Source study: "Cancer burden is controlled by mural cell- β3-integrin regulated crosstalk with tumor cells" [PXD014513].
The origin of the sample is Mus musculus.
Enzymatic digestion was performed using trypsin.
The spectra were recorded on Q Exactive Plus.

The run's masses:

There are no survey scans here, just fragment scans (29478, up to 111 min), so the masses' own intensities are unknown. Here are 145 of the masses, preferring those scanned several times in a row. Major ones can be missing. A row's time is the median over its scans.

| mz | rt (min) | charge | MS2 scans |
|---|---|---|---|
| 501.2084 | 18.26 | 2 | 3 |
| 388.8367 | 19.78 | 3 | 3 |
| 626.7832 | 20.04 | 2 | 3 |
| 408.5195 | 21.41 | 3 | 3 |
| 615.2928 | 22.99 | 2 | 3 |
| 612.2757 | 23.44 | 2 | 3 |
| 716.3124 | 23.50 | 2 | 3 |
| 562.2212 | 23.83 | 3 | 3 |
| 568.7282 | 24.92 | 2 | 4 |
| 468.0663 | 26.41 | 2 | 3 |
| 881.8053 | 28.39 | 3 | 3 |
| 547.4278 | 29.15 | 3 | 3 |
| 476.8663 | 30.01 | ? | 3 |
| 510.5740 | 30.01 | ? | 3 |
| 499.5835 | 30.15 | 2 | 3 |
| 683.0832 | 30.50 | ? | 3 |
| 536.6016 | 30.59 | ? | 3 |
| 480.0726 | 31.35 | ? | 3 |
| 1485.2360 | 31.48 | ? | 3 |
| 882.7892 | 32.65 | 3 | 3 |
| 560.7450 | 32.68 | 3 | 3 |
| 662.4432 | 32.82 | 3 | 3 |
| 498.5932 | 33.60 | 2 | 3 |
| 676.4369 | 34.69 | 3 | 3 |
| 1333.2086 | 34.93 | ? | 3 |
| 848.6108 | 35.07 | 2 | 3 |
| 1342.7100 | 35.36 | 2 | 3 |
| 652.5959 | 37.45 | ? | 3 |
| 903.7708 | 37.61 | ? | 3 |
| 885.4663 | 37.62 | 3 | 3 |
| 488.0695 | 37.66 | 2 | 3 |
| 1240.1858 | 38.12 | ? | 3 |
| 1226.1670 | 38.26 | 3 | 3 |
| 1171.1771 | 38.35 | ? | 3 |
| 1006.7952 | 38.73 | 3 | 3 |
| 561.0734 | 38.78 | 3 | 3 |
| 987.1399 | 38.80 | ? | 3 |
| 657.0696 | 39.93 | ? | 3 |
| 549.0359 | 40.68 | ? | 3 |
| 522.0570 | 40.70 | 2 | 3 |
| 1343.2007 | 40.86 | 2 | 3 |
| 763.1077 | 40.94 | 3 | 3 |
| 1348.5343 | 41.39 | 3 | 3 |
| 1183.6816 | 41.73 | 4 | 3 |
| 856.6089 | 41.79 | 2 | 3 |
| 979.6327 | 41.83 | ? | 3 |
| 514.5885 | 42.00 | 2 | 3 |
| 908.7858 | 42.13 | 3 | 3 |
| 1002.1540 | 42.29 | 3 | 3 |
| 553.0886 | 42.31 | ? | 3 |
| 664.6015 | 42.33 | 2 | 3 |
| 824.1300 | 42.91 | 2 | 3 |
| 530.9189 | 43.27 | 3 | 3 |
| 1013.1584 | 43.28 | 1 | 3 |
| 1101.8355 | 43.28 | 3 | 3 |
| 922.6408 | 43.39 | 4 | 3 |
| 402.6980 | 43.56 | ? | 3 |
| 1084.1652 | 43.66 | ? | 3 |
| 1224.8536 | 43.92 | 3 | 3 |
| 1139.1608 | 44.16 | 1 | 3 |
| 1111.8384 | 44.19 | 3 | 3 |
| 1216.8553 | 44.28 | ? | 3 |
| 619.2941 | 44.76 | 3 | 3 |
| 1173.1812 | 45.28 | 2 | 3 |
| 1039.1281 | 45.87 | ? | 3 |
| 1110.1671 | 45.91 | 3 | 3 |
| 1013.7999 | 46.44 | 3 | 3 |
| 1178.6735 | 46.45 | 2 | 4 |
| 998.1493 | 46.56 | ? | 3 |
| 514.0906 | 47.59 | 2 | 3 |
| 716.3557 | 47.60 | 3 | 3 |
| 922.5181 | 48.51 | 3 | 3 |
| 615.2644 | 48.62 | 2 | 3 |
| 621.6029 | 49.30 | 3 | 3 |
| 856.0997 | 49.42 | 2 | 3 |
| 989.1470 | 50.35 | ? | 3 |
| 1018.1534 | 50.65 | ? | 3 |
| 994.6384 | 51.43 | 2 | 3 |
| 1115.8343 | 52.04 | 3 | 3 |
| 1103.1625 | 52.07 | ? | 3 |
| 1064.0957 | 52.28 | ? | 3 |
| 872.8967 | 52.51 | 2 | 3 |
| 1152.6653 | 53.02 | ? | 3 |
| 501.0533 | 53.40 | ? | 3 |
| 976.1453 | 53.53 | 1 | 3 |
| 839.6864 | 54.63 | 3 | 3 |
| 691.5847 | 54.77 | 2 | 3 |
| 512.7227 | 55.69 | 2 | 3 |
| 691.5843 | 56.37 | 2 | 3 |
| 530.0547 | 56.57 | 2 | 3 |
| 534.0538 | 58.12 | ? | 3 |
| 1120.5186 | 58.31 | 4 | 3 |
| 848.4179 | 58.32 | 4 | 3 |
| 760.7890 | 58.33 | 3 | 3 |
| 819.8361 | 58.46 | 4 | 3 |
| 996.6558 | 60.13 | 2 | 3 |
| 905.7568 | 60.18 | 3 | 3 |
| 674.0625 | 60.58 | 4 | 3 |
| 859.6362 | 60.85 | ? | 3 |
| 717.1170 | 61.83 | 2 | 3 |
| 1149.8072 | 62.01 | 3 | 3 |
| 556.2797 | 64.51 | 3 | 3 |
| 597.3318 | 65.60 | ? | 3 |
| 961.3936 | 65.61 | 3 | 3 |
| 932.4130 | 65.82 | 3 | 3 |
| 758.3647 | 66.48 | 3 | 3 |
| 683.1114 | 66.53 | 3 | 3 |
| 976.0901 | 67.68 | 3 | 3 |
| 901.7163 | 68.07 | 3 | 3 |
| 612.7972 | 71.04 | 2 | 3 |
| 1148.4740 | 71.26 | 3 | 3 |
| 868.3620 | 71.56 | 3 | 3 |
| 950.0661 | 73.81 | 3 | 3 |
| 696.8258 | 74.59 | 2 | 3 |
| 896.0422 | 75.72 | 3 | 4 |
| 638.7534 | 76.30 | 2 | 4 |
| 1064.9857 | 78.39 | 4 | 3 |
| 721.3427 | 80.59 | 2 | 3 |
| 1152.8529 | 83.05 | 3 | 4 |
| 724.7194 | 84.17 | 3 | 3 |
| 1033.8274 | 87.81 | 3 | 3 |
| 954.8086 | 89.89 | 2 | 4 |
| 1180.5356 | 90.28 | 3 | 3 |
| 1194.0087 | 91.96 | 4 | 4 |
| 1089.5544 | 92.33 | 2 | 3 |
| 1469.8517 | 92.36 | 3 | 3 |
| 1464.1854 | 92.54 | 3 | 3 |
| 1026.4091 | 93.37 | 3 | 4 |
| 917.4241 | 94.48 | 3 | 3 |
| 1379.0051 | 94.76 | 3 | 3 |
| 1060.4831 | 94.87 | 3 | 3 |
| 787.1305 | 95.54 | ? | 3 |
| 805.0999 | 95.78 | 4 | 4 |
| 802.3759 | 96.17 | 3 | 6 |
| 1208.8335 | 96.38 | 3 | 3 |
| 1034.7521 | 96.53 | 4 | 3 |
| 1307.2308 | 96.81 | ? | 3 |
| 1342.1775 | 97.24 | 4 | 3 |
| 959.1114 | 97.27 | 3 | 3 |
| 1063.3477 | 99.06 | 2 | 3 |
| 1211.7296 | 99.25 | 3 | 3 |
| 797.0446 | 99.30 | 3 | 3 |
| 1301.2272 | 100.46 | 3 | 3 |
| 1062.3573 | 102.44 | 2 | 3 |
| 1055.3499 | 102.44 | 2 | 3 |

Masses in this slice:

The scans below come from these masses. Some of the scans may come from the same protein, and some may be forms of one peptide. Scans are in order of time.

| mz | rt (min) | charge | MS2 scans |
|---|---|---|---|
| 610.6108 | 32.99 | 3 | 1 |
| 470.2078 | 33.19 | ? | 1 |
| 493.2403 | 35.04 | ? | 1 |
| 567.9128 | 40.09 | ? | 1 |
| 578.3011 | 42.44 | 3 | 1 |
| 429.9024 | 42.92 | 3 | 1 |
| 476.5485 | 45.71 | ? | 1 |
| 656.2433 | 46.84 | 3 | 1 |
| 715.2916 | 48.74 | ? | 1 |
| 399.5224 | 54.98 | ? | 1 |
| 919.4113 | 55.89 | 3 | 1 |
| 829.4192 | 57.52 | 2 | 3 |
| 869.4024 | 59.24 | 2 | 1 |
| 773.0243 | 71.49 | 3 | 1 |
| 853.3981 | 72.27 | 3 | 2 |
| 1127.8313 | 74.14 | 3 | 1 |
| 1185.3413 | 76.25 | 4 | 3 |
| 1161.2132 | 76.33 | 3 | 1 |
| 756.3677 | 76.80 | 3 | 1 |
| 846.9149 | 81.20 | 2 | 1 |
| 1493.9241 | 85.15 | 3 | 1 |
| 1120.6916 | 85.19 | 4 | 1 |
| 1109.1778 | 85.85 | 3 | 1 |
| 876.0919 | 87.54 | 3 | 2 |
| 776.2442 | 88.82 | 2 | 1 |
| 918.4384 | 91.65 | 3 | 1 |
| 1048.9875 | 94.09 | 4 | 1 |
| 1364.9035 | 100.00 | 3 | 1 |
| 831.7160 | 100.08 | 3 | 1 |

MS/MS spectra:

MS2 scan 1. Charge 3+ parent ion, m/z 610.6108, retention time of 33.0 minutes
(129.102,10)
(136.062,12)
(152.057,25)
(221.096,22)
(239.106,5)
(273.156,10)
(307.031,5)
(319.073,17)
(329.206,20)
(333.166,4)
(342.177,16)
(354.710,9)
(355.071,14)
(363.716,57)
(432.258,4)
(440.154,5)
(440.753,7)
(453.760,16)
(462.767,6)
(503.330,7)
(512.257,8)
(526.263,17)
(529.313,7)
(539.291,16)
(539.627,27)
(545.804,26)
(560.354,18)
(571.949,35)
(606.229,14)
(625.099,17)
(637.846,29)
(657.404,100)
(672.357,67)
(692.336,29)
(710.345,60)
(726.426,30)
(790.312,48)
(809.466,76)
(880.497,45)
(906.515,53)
Interpretation: SGKS(ph)PSPSPTS(ph)PGSLRK
ID confidence: 90%
Source protein: Serine/threonine-protein kinase DCLK1 (Dclk1, Q9JLM8)
Labelled peaks: y1-H2O at 129.102, b3 at 273.156, y6^2+ at 329.206, b4-H3PO4 at 342.177, y7-H3PO4^2+ at 363.716, b4 at 440.154, y9-H3PO4^2+ at 462.767, y4 at 503.330, b6-H3PO4 at 526.263, y5 at 560.354, b6-H2O at 606.229, y6 at 657.404, b8-H3PO4 at 710.345, y7-H3PO4 at 726.426, b8-H2O at 790.312

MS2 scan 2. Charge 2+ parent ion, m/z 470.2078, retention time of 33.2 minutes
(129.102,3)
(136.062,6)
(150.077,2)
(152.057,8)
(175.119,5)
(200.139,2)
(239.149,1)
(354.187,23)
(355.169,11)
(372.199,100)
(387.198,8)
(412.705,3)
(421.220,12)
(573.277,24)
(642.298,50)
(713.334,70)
Interpretation: KAS(ph)WPDR
ID confidence: 99%
Source protein: HAUS augmin-like complex subunit 8 (Haus8, Q99L00)
Labelled peaks: y1 at 175.119, b2 at 200.139, y3 at 387.198, precursor-H3PO4^2+ at 421.220, y4 at 573.277, y5-H3PO4 at 642.298, y6-H3PO4 at 713.334

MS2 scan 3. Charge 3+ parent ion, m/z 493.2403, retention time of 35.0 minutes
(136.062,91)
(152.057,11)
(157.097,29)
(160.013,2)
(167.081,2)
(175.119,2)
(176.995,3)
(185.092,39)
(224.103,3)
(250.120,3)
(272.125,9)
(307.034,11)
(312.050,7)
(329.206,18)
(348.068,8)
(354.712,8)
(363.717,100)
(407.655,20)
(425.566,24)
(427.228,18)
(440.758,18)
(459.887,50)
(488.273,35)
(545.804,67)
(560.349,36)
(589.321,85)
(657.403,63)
Against scan 1, this peptide measures about 352.11 Da lighter. The peaks in common include scan 1's y5, y6 and y6^2+.
Interpretation: SPSPSPTS(ph)PGSLRK
ID confidence: 65%
Not ruled out: SPSPS(ph)PTSPGSLRK (20%)
Positional isomers that this scan does not fully resolve.
Source protein: Serine/threonine-protein kinase DCLK1 (Dclk1, Q9JLM8), if the peptide is right
Labelled peaks under the best match: a2 at 157.097, b2-H2O at 167.081, b2 at 185.092, b3 at 272.125, y6^2+ at 329.206, y7-H3PO4^2+ at 363.717, y5 at 560.349, y6 at 657.403

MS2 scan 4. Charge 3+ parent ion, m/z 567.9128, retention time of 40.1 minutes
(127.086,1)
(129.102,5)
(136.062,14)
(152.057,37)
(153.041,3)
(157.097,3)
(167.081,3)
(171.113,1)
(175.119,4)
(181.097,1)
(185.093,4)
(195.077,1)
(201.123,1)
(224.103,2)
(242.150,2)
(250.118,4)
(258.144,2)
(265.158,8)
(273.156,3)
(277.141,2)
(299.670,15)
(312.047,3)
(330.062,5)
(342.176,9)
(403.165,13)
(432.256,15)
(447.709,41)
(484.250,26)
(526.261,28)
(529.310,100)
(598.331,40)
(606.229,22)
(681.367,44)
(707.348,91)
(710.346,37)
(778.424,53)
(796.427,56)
Relative to scan 1, this peptide measures about 128.09 Da lighter. Recurring here: scan 1's b3. Shifted by that mass, divided by the ion's charge: that scan's y5 to 432.256 (y4 here), y6 to 529.310 (y5 here), y6^2+ to 265.158 (y5^2+ here).
Interpretation: SGKS(ph)PSPSPTS(ph)PGSLR
ID confidence: 75%
Not ruled out: SGKSPS(ph)PSPTS(ph)PGSLR (20%)
Positional isomers that this scan does not fully resolve.
Source protein: Serine/threonine-protein kinase DCLK1 (Dclk1, Q9JLM8)
Labelled peaks under the best match: int. PS-CO at 157.097, int. PS-H2O at 167.081, y1 at 175.119, int. PS at 185.093, int. SL at 201.123, int. GSL at 258.144, y5^2+ at 265.158, b3 at 273.156, y6-H3PO4^2+ at 299.670, b4-H3PO4 at 342.176, y4 at 432.256, y8^2+ at 447.709, b6-H3PO4 at 526.261, y5 at 529.310, y6-H3PO4 at 598.331, b6-H2O at 606.229, b8-H3PO4 at 710.346, y8-H3PO4 at 796.427

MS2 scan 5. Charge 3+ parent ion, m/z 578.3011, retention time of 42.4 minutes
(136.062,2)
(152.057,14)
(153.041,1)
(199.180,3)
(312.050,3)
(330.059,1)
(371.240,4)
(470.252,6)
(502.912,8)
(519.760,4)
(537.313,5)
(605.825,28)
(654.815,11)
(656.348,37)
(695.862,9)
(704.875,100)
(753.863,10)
Interpretation: LLPTGPPHREPS(ph)PVR
ID confidence: 90%
Source protein: Palmitoyltransferase ZDHHC5 (Zdhhc5, Q8VDZ4)
Labelled peaks: a2 at 199.180, y3 at 371.240, y13^3+ at 502.912, y5-H3PO4 at 537.313, y11-H3PO4^2+ at 605.825, y11^2+ at 654.815, y12-H3PO4^2+ at 656.348, y13-H3PO4^2+ at 704.875, y13^2+ at 753.863

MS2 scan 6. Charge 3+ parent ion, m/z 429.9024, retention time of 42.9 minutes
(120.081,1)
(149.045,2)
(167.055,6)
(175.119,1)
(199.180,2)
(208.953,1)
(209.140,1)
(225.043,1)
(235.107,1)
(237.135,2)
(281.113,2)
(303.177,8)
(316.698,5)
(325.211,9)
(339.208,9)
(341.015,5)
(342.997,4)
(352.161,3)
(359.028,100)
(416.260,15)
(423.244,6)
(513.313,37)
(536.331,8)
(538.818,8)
Interpretation: LLRQS(ph)PPLAGR
ID confidence: 99%
Source protein: Palmitoyltransferase ZDHHC5 (Zdhhc5, Q8VDZ4)
Labelled peaks: y1 at 175.119, a2 at 199.180, y3 at 303.177, b6-H3PO4^2+ at 339.208, y4 at 416.260, y5 at 513.313, y10-H3PO4^2+ at 538.818

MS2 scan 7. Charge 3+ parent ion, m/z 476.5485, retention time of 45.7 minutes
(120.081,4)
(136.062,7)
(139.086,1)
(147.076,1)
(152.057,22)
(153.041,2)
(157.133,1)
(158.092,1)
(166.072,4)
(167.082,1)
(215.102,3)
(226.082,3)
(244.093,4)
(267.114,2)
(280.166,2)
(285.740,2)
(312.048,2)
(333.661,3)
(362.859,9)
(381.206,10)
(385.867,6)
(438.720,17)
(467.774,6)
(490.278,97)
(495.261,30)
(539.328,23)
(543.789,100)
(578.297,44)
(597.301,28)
Interpretation: SSS(ph)PLDRDPAFR
ID confidence: 95%
Source protein: Syntaxin-binding protein 4 (Stxbp4, Q9WV89)
Labelled peaks: imm(F) at 120.081, a2 at 147.076, y1-NH3 at 158.092, b3-H3PO4 at 244.093, y9^3+ at 362.859, y6^2+ at 381.206, y7^2+ at 438.720, y4 at 490.278, y8^2+ at 495.261, y9^2+ at 543.789, y10-H3PO4^2+ at 578.297, int. PLDRD at 597.301

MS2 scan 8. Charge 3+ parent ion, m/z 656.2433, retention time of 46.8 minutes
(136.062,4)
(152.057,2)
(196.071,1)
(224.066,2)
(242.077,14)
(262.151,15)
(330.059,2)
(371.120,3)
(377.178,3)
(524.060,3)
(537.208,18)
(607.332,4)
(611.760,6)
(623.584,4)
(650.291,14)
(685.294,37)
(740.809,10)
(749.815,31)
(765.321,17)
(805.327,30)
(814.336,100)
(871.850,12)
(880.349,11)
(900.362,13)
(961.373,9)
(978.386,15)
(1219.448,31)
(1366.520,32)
Interpretation: S(ph)GDEEFRGEDDLC(cam)DSR
ID confidence: 99%
Source protein: A-kinase anchor protein 8 (Akap8, Q9DBR0)
Labelled peaks: b3-H3PO4 at 242.077, y2 at 262.151, b4-H3PO4 at 371.120, y3 at 377.178, y4 at 537.208, y10^2+ at 611.760, precursor-H3PO4^3+ at 623.584, y5 at 650.291, y11^2+ at 685.294, y12-H2O^2+ at 740.809, y12^2+ at 749.815, y6 at 765.321, y13-H2O^2+ at 805.327, y13^2+ at 814.336, y14^2+ at 871.850, y7 at 880.349, y15^2+ at 900.362, b11-H3PO4 at 1219.448

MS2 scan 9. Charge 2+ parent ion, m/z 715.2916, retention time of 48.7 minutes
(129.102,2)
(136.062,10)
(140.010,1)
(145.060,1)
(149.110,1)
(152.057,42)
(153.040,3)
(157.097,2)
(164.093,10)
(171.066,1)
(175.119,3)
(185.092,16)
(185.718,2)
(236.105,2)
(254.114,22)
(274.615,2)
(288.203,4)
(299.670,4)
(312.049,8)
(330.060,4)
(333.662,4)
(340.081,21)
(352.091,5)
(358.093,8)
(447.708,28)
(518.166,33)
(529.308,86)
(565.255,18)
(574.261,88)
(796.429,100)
Interpretation: SPS(ph)PSPTS(ph)PGSLR
ID confidence: 95%
Source protein: Serine/threonine-protein kinase DCLK1 (Dclk1, Q9JLM8)
Labelled peaks: int. GS at 145.060, a2 at 157.097, y1 at 175.119, b2 at 185.092, b3-H3PO4 at 254.114, y2 at 288.203, y6-H3PO4^2+ at 299.670, b3 at 352.091, y8^2+ at 447.708, b5-H2O at 518.166, y5 at 529.308, y11-H3PO4^2+ at 574.261, y8-H3PO4 at 796.429

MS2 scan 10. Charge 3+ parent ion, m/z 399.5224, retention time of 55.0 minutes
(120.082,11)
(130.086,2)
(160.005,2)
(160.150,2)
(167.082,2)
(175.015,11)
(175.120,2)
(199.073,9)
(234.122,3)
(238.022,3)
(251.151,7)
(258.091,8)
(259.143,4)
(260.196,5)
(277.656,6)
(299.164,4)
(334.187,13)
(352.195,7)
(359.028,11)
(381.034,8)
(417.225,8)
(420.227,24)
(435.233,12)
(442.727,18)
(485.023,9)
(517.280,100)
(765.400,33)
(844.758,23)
Interpretation: TIHT(ph)FPC(cam)LK
ID confidence: 65%
Not ruled out: T(ph)IHTFPC(cam)LK (35%)
Positional isomers that this scan does not fully resolve.
Source protein: Cerebellar degeneration-related protein 2-like (Cdr2l, A2A6T1)
Labelled peaks under the best match: imm(F) at 120.082, y1-NH3 at 130.086, int. IH at 251.151, int. PC(cam) at 258.091, y4^2+ at 259.143, y2 at 260.196, b3-H2O at 334.187, b3 at 352.195, y3 at 420.227, b4-H3PO4 at 435.233, y7-H3PO4^2+ at 442.727, y4 at 517.280

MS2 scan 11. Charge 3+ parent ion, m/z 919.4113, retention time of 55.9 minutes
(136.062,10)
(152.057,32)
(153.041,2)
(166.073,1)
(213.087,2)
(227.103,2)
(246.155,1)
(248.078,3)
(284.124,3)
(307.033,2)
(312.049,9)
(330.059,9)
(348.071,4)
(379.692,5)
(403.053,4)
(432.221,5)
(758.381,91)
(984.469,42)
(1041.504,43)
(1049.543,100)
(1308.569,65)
Interpretation: IVERPYSGFPDAS(ph)SEGPEPTQGEAR
ID confidence: 60%
Not ruled out: IVERPYSGFPDASS(ph)EGPEPTQGEAR (25%)
Positional isomers that this scan does not fully resolve.
Source protein: Caveolae-associated protein 1 (Cavin1, O54724)
Labelled peaks under the best match: int. PD at 213.087, int. PE at 227.103, y2 at 246.155, int. PDA at 284.124, y7^2+ at 379.692, y4 at 432.221, y7 at 758.381, y9 at 984.469, y10 at 1041.504, b9 at 1049.543

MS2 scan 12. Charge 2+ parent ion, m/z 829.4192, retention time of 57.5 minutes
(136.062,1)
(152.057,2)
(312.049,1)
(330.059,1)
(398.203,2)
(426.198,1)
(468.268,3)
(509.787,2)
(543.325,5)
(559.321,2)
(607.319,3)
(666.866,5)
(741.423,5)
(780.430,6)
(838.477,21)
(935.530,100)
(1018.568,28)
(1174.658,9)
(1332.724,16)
Interpretation: VQGTGVT(ph)PPPTPLGTR
ID confidence: 99%
Source protein: Pyridoxal-dependent decarboxylase domain-containing protein 1 (Pdxdc1, Q99K01)
Labelled peaks: b5-NH3 at 426.198, y9^2+ at 468.268, y10-H3PO4^2+ at 509.787, y5 at 543.325, y11-H3PO4^2+ at 559.321, y14-H3PO4^2+ at 666.866, y7 at 741.423, precursor-H3PO4^2+ at 780.430, y8 at 838.477, y9 at 935.530, y10-H3PO4 at 1018.568, y12-H3PO4 at 1174.658, y14-H3PO4 at 1332.724

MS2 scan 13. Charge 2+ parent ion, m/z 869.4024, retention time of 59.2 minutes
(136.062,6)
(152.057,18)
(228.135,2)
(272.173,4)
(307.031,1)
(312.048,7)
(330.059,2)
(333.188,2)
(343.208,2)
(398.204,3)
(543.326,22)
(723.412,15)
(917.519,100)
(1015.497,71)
Interpretation: VQGT(ph)GVTPPPT(ph)PLGTR
ID confidence: 55%
Not ruled out: VQGTGVT(ph)PPPT(ph)PLGTR (35%)
Positional isomers that this scan does not fully resolve.
Source protein: Pyridoxal-dependent decarboxylase domain-containing protein 1 (Pdxdc1, Q99K01)
Labelled peaks under the best match: b2 at 228.135, y3 at 333.188, y5 at 543.326, y7-H3PO4 at 723.412, y9-H3PO4 at 917.519, y9 at 1015.497

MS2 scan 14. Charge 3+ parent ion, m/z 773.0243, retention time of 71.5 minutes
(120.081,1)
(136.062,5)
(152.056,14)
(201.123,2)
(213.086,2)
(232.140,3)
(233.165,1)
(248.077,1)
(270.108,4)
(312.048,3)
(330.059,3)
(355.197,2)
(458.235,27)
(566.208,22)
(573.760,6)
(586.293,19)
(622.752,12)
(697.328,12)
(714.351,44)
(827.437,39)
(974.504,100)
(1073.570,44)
Interpretation: DPGLS(ph)QSHNDLVFLQQPEGR
ID confidence: 60%
Not ruled out: DPGLSQS(ph)HNDLVFLQQPEGR (40%)
Positional isomers that this scan does not fully resolve.
Source protein: C2 domain-containing protein 2 (C2cd2, E9Q3C1)
Labelled peaks under the best match: imm(F) at 120.081, b2 at 213.086, y2 at 232.140, b3 at 270.108, y4 at 458.235, b10^2+ at 566.208, b11-H3PO4^2+ at 573.760, y5 at 586.293, b11^2+ at 622.752, y6-NH3 at 697.328, y6 at 714.351, y7 at 827.437, y8 at 974.504, y9 at 1073.570

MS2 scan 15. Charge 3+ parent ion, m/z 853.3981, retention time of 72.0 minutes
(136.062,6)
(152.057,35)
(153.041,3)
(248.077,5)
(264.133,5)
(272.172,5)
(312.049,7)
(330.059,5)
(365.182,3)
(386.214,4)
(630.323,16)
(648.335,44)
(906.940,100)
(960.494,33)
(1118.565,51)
Interpretation: S(ph)PPTPSVPPAPC(cam)TASATC(cam)SLLNPR
ID confidence: 70%
Not ruled out: SPPT(ph)PSVPPAPC(cam)TASATC(cam)SLLNPR (15%)
Positional isomers that this scan does not fully resolve.
Source protein: Polynucleotide 5'-hydroxyl-kinase NOL9 (Nol9, Q3TZX8)
Labelled peaks under the best match: b3-H3PO4 at 264.133, y2 at 272.172, b4-H3PO4 at 365.182, y3 at 386.214, b7-H3PO4 at 648.335, y17^2+ at 906.940, y8 at 960.494, y10 at 1118.565

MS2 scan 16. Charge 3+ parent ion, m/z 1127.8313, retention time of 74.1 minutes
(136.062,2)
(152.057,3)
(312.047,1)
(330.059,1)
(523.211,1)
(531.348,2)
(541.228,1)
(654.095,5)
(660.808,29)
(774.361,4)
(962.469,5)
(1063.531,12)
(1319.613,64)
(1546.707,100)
Interpretation: TNDGGLAAGS(ph)PAMHVASFAPEPC(cam)TDNSDSLIAK
ID confidence: 45%
Not ruled out: TNDGGLAAGSPAMHVAS(ph)FAPEPC(cam)TDNSDSLIAK (10%)
Positional isomers that this scan does not fully resolve.
Source protein: A-kinase anchor protein 8 (Akap8, Q9DBR0), if the peptide is right
Labelled peaks under the best match: y5 at 531.348, b6-NH3 at 541.228, y12^2+ at 660.808, y9 at 962.469, y10 at 1063.531, y14 at 1546.707

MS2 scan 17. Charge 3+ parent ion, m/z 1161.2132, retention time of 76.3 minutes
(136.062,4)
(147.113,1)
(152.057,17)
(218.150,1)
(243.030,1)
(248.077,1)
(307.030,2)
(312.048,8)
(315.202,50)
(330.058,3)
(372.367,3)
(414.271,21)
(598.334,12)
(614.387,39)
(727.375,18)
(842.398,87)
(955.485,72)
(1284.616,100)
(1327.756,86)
Interpretation: RAEQIEDINNTGTESAS(ph)EEGDDSLLITVVPAK
ID confidence: 30%
Not ruled out: RAEQIEDINNTGTES(ph)ASEEGDDSLLITVVPAK (30%); RAEQIEDINNTGTESASEEGDDS(ph)LLITVVPAK (15%); RAEQIEDINNTGT(ph)ESASEEGDDSLLITVVPAK (15%)
Positional isomers that this scan does not fully resolve.
Source protein: Nexilin (Nexn, Q7TPW1)
Labelled peaks under the best match: y1 at 147.113, y2 at 218.150, y3 at 315.202, y4 at 414.271, b5 at 598.334, y6 at 614.387, b6 at 727.375, b7 at 842.398, b8 at 955.485, b11 at 1284.616, y13 at 1327.756

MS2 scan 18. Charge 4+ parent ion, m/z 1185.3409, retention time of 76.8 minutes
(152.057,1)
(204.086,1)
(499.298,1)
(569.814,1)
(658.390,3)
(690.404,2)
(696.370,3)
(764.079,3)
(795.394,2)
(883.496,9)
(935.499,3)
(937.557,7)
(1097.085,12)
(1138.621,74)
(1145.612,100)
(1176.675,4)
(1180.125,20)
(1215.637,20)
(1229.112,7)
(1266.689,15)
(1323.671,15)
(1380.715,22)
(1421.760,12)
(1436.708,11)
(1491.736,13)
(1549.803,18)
Interpretation: unassigned

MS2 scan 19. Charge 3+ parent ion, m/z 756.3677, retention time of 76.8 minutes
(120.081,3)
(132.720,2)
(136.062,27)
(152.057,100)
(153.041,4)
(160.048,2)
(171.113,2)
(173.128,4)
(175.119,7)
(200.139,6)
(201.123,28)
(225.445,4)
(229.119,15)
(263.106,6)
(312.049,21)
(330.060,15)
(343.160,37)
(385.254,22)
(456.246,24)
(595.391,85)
Interpretation: DLNLVQAVHC(cam)S(ph)PEEPIPIR
ID confidence: 90%
Source protein: Serine/threonine-protein kinase Nek1 (Nek1, P51954)
Labelled peaks: int. AV at 171.113, y1 at 175.119, a2 at 201.123, b2 at 229.119, b3 at 343.160, y3 at 385.254, b4 at 456.246, y5 at 595.391

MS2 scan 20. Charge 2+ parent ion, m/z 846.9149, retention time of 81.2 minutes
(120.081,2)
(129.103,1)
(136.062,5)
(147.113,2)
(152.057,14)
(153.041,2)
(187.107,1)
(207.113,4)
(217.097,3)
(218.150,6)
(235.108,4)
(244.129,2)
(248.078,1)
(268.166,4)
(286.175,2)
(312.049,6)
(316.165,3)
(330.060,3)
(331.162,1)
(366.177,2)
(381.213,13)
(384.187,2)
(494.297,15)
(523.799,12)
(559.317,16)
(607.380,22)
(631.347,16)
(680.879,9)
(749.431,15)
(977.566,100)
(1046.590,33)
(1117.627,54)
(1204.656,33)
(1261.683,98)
Interpretation: FSVGSAS(ph)PSSVLLYAK
ID confidence: 99%
Source protein: Dihydroxyacetone phosphate acyltransferase (Gnpat, P98192)
Labelled peaks: imm(F) at 120.081, y1-H2O at 129.103, y1 at 147.113, int. SV at 187.107, a2 at 207.113, b2-H2O at 217.097, y2 at 218.150, b2 at 235.108, int. SVG at 244.129, b3-H2O at 316.165, int. SVGS at 331.162, y3 at 381.213, y4 at 494.297, y10-H3PO4^2+ at 523.799, y11-H3PO4^2+ at 559.317, y5 at 607.380, y13-H3PO4^2+ at 631.347, y14-H3PO4^2+ at 680.879, y9 at 977.566, y10-H3PO4 at 1046.590, y11-H3PO4 at 1117.627, y12-H3PO4 at 1204.656, y13-H3PO4 at 1261.683

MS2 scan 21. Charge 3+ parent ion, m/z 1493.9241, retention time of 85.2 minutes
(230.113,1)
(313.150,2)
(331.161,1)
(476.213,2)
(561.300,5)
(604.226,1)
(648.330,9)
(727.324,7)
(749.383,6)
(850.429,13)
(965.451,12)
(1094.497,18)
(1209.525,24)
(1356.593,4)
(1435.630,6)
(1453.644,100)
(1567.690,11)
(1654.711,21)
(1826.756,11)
Interpretation: TQTYPTDWS(ph)DDESNNPFSSTDANGDSNPFDEDTTSGTEVR
ID confidence: 20%
Not ruled out: TQTYPTDWSDDESNNPFS(ph)STDANGDSNPFDEDTTSGTEVR (15%); TQTYPTDWSDDESNNPFSS(ph)TDANGDSNPFDEDTTSGTEVR (15%); TQTYPTDWSDDES(ph)NNPFSSTDANGDSNPFDEDTTSGTEVR (15%)
Positional isomers that this scan does not fully resolve.
Source protein: Protein kinase C and casein kinase substrate in neurons protein 2 (Pacsin2, Q9WVE8), if the peptide is right
Labelled peaks under the best match: b2 at 230.113, b3-H2O at 313.150, b3 at 331.161, b4-H2O at 476.213, y5 at 561.300, int. PFDED at 604.226, y6 at 648.330, y13^2+ at 727.324, y7 at 749.383, y8 at 850.429, y9 at 965.451, y10 at 1094.497, y11 at 1209.525, y12 at 1356.593, y13-H2O at 1435.630, y13 at 1453.644, y14 at 1567.690, y15 at 1654.711, y17 at 1826.756

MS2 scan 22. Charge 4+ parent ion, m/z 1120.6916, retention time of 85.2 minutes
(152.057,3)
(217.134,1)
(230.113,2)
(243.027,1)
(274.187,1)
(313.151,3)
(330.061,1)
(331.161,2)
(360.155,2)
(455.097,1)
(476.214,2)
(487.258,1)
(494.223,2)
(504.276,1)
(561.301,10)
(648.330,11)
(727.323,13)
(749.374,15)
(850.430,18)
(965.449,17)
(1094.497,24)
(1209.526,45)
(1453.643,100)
Interpretation: TQTYPTDWS(ph)DDESNNPFSSTDANGDSNPFDEDTTSGTEVR
ID confidence: 20%
Not ruled out: TQTYPTDWSDDES(ph)NNPFSSTDANGDSNPFDEDTTSGTEVR (15%); TQTYPTDWSDDESNNPFS(ph)STDANGDSNPFDEDTTSGTEVR (15%); TQTYPTDWSDDESNNPFSS(ph)TDANGDSNPFDEDTTSGTEVR (15%)
Positional isomers that this scan does not fully resolve.
Source protein: Protein kinase C and casein kinase substrate in neurons protein 2 (Pacsin2, Q9WVE8), if the peptide is right
Labelled peaks under the best match: b2 at 230.113, y2 at 274.187, b3-H2O at 313.151, b3 at 331.161, int. PFD at 360.155, b4-H2O at 476.214, y4-NH3 at 487.258, b4 at 494.223, y4 at 504.276, y5 at 561.301, y6 at 648.330, y13^2+ at 727.323, y7 at 749.374, y8 at 850.430, y9 at 965.449, y10 at 1094.497, y11 at 1209.526, y13 at 1453.643

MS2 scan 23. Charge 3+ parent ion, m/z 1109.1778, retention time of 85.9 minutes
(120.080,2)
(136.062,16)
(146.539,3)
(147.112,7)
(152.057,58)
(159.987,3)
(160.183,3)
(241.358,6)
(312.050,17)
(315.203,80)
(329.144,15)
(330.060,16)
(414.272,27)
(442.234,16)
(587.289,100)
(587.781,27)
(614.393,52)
Interpretation: AEQIEDINNTGTESASEEGDDS(ph)LLITVVPAK
ID confidence: 35%
Not ruled out: AEQIEDINNTGTESAS(ph)EEGDDSLLITVVPAK (10%); AEQIEDINNTGTES(ph)ASEEGDDSLLITVVPAK (10%)
Positional isomers that this scan does not fully resolve.
Source protein: Nexilin (Nexn, Q7TPW1), if the peptide is right
Labelled peaks under the best match: y1 at 147.112, y3 at 315.203, b3 at 329.144, y4 at 414.272, b4 at 442.234, y6 at 614.393

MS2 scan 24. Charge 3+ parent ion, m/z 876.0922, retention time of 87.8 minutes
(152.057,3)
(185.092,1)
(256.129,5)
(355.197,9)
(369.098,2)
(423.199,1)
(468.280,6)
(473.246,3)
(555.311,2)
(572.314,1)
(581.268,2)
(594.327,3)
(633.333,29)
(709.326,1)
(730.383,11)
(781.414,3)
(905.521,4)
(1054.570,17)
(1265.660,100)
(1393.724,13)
Interpretation: (ac)-AAAVLSGASAGS(ph)PAGAPGGPGGLSAVGSGPR
ID confidence: 70%
Not ruled out: (ac)-AAAVLSGAS(ph)AGSPAGAPGGPGGLSAVGSGPR (15%)
Positional isomers that this scan does not fully resolve.
Source protein: Proline-, glutamic acid- and leucine-rich protein 1 (Pelp1, Q9DBD5)
Labelled peaks under the best match: b2 at 185.092, b3 at 256.129, b4 at 355.197, int. PGGPGG at 423.199, b5 at 468.280, y5 at 473.246, b6 at 555.311, y6 at 572.314, b7-H2O at 594.327, y15^2+ at 633.333, y8 at 730.383, y19^2+ at 781.414, y12 at 1054.570, y15 at 1265.660, y17 at 1393.724

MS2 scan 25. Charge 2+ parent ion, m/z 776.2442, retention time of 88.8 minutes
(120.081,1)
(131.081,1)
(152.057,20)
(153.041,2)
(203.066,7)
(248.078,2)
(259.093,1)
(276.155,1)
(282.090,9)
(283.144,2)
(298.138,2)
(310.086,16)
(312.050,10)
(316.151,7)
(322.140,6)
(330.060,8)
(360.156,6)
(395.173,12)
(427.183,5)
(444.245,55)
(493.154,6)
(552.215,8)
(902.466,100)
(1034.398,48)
Interpretation: SAYFS(ph)DEEELS(ph)D
ID confidence: 90%
Source protein: Zinc finger CCHC-type and RNA-binding motif-containing protein 1 (Zcrb1, Q9CZ96)
Labelled peaks: imm(F) at 120.081, a2 at 131.081, y2-H3PO4 at 203.066, y3-H3PO4 at 316.151, b3 at 322.140

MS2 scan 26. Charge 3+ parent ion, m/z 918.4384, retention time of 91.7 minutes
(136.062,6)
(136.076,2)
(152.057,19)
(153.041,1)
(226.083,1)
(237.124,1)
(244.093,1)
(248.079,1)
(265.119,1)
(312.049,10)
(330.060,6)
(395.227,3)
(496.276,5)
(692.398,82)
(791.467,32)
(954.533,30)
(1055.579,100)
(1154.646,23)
Interpretation: NEDEDS(ph)PNKLYTLVTYVPVTTFK
ID confidence: 80%
Not ruled out: NEDEDSPNKLYT(ph)LVTYVPVTTFK (5%)
Positional isomers that this scan does not fully resolve.
Source protein: Large ribosomal subunit protein eL31 (Rpl31, P62900)
Labelled peaks under the best match: imm(Y) at 136.076, b2-H2O at 226.083, int. YT-CO at 237.124, b2 at 244.093, int. YT at 265.119, y3 at 395.227, y4 at 496.276, y6 at 692.398, y7 at 791.467, y8 at 954.533, y9 at 1055.579, y10 at 1154.646

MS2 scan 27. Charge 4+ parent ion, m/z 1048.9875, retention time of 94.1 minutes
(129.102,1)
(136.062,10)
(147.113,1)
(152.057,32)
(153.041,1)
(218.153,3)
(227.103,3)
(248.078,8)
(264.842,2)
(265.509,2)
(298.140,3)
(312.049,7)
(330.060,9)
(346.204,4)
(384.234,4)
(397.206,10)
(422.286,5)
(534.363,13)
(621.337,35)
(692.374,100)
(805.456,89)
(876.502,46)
Interpretation: KLPEPEEEIEEVEVSEEEGEDPALDS(ph)LSQAIAFQQAK
ID confidence: 25%
Not ruled out: KLPEPEEEIEEVEVS(ph)EEEGEDPALDSLSQAIAFQQAK (20%); KLPEPEEEIEEVEVSEEEGEDPALDSLS(ph)QAIAFQQAK (10%)
Positional isomers that this scan does not fully resolve.
Source protein: Zinc finger CCHC-type and RNA-binding motif-containing protein 1 (Zcrb1, Q9CZ96), if the peptide is right
Labelled peaks under the best match: y1-H2O at 129.102, y1 at 147.113, y2 at 218.153, int. PE at 227.103, y3 at 346.204, int. DPAL at 397.206, y5 at 621.337, y6 at 692.374, y7 at 805.456, y8 at 876.502

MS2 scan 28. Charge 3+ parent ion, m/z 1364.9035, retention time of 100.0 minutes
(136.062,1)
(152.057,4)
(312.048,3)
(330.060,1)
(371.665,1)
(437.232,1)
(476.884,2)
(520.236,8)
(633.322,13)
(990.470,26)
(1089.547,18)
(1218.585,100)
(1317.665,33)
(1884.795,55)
Interpretation: EGDELGEGERPEDDTAAIELS(ph)S(ph)DEAVEVEEVIEESR
ID confidence: 30%
Not ruled out: EGDELGEGERPEDDT(ph)AAIELSS(ph)DEAVEVEEVIEESR (15%); EGDELGEGERPEDDT(ph)AAIELS(ph)SDEAVEVEEVIEESR (15%)
Positional isomers that this scan does not fully resolve.
Source protein: Caveolae-associated protein 1 (Cavin1, O54724), if the peptide is right
Labelled peaks under the best match: y4 at 520.236, y5 at 633.322, y8 at 990.470, y9 at 1089.547, y10 at 1218.585, y11 at 1317.665, b18 at 1884.795

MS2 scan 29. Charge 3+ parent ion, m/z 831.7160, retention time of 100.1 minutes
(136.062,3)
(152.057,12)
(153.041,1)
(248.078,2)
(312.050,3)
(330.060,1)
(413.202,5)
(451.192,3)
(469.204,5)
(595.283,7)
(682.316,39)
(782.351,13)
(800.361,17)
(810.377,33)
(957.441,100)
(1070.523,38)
Interpretation: SGS(ph)PGTPAYPLSDLLFQSYQER
ID confidence: 45%
Not ruled out: SGSPGT(ph)PAYPLSDLLFQSYQER (25%); S(ph)GSPGTPAYPLSDLLFQSYQER (15%)
Positional isomers that this scan does not fully resolve.
Source protein: Coiled-coil domain-containing protein 97 (Ccdc97, Q9DBT3)
Labelled peaks under the best match: int. PLSD at 413.202, b6-H3PO4 at 469.204, y4 at 595.283, y5 at 682.316, b9-H3PO4 at 800.361, y6 at 810.377, y7 at 957.441, y8 at 1070.523

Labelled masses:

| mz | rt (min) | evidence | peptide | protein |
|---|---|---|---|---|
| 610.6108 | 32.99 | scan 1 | SGKS(ph)PSPSPTS(ph)PGSLRK | Dclk1 |
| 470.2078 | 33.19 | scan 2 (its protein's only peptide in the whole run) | KAS(ph)WPDR | Haus8 (rests on one peptide) |
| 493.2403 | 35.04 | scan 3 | SPSPSPTS(ph)PGSLRK (uncertain) | Dclk1, if the peptide is right |
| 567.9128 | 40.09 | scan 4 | SGKS(ph)PSPSPTS(ph)PGSLR (site uncertain) | Dclk1 |
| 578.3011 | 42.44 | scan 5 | LLPTGPPHREPS(ph)PVR | Zdhhc5 |
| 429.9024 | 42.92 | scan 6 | LLRQS(ph)PPLAGR | Zdhhc5 |
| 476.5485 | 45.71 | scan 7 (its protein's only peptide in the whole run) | SSS(ph)PLDRDPAFR | Stxbp4 (rests on one peptide) |
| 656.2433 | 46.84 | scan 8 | S(ph)GDEEFRGEDDLC(cam)DSR | Akap8 |
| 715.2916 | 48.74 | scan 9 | SPS(ph)PSPTS(ph)PGSLR | Dclk1 |
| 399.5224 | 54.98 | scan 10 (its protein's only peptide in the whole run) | TIHT(ph)FPC(cam)LK (site uncertain) | Cdr2l (rests on one peptide) |
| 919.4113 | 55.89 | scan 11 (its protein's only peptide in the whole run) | IVERPYSGFPDAS(ph)SEGPEPTQGEAR (site uncertain) | Cavin1 (rests on one peptide) |
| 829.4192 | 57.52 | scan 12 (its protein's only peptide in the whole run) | VQGTGVT(ph)PPPTPLGTR | Pdxdc1 (rests on one peptide) |
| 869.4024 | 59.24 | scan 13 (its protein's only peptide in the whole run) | VQGT(ph)GVTPPPT(ph)PLGTR (site uncertain) | Pdxdc1 (rests on one peptide) |
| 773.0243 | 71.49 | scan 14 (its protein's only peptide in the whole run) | DPGLS(ph)QSHNDLVFLQQPEGR (site uncertain) | C2cd2 (rests on one peptide) |
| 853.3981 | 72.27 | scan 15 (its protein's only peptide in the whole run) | S(ph)PPTPSVPPAPC(cam)TASATC(cam)SLLNPR (site uncertain) | Nol9 (rests on one peptide) |
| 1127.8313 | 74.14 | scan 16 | TNDGGLAAGS(ph)PAMHVASFAPEPC(cam)TDNSDSLIAK (only a guess) | Akap8, if the peptide is right |
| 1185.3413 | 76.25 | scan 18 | unknown | - |
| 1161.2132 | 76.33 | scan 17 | RAEQIEDINNTGTESAS(ph)EEGDDSLLITVVPAK (site uncertain) | Nexn |
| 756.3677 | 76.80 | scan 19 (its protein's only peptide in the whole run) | DLNLVQAVHC(cam)S(ph)PEEPIPIR | Nek1 (rests on one peptide) |
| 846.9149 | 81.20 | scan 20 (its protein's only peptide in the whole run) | FSVGSAS(ph)PSSVLLYAK | Gnpat (rests on one peptide) |
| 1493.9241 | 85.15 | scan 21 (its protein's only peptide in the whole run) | TQTYPTDWS(ph)DDESNNPFSSTDANGDSNPFDEDTTSGTEVR (only a guess) | Pacsin2, if the peptide is right (rests on one peptide) |
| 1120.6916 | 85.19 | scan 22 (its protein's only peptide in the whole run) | TQTYPTDWS(ph)DDESNNPFSSTDANGDSNPFDEDTTSGTEVR (only a guess) | Pacsin2, if the peptide is right (rests on one peptide) |
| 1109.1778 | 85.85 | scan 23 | AEQIEDINNTGTESASEEGDDS(ph)LLITVVPAK (only a guess) | Nexn, if the peptide is right |
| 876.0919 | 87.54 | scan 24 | (ac)-AAAVLSGASAGS(ph)PAGAPGGPGGLSAVGSGPR (site uncertain) | Pelp1 |
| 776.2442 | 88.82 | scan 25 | SAYFS(ph)DEEELS(ph)D | Zcrb1 |
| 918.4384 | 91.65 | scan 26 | NEDEDS(ph)PNKLYTLVTYVPVTTFK (site uncertain) | Rpl31 |
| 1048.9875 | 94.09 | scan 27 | KLPEPEEEIEEVEVSEEEGEDPALDS(ph)LSQAIAFQQAK (only a guess) | Zcrb1, if the peptide is right |
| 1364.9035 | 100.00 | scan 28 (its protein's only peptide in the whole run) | EGDELGEGERPEDDTAAIELS(ph)S(ph)DEAVEVEEVIEESR (only a guess) | Cavin1, if the peptide is right (rests on one peptide) |
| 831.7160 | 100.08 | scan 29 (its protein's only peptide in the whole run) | SGS(ph)PGTPAYPLSDLLFQSYQER (site uncertain) | Ccdc97 (rests on one peptide) |

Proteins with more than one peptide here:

- Scans 1, 4 and 9: 3 peptides of Serine/threonine-protein kinase DCLK1 (Dclk1, Q9JLM8). These scans cover residues 327-343 of its 756 residues. Scan 3 may belong here too.
- Scans 5 and 6: 2 peptides of Palmitoyltransferase ZDHHC5 (Zdhhc5, Q8VDZ4). These scans cover residues 518-532 and 550-560 of its 715 residues.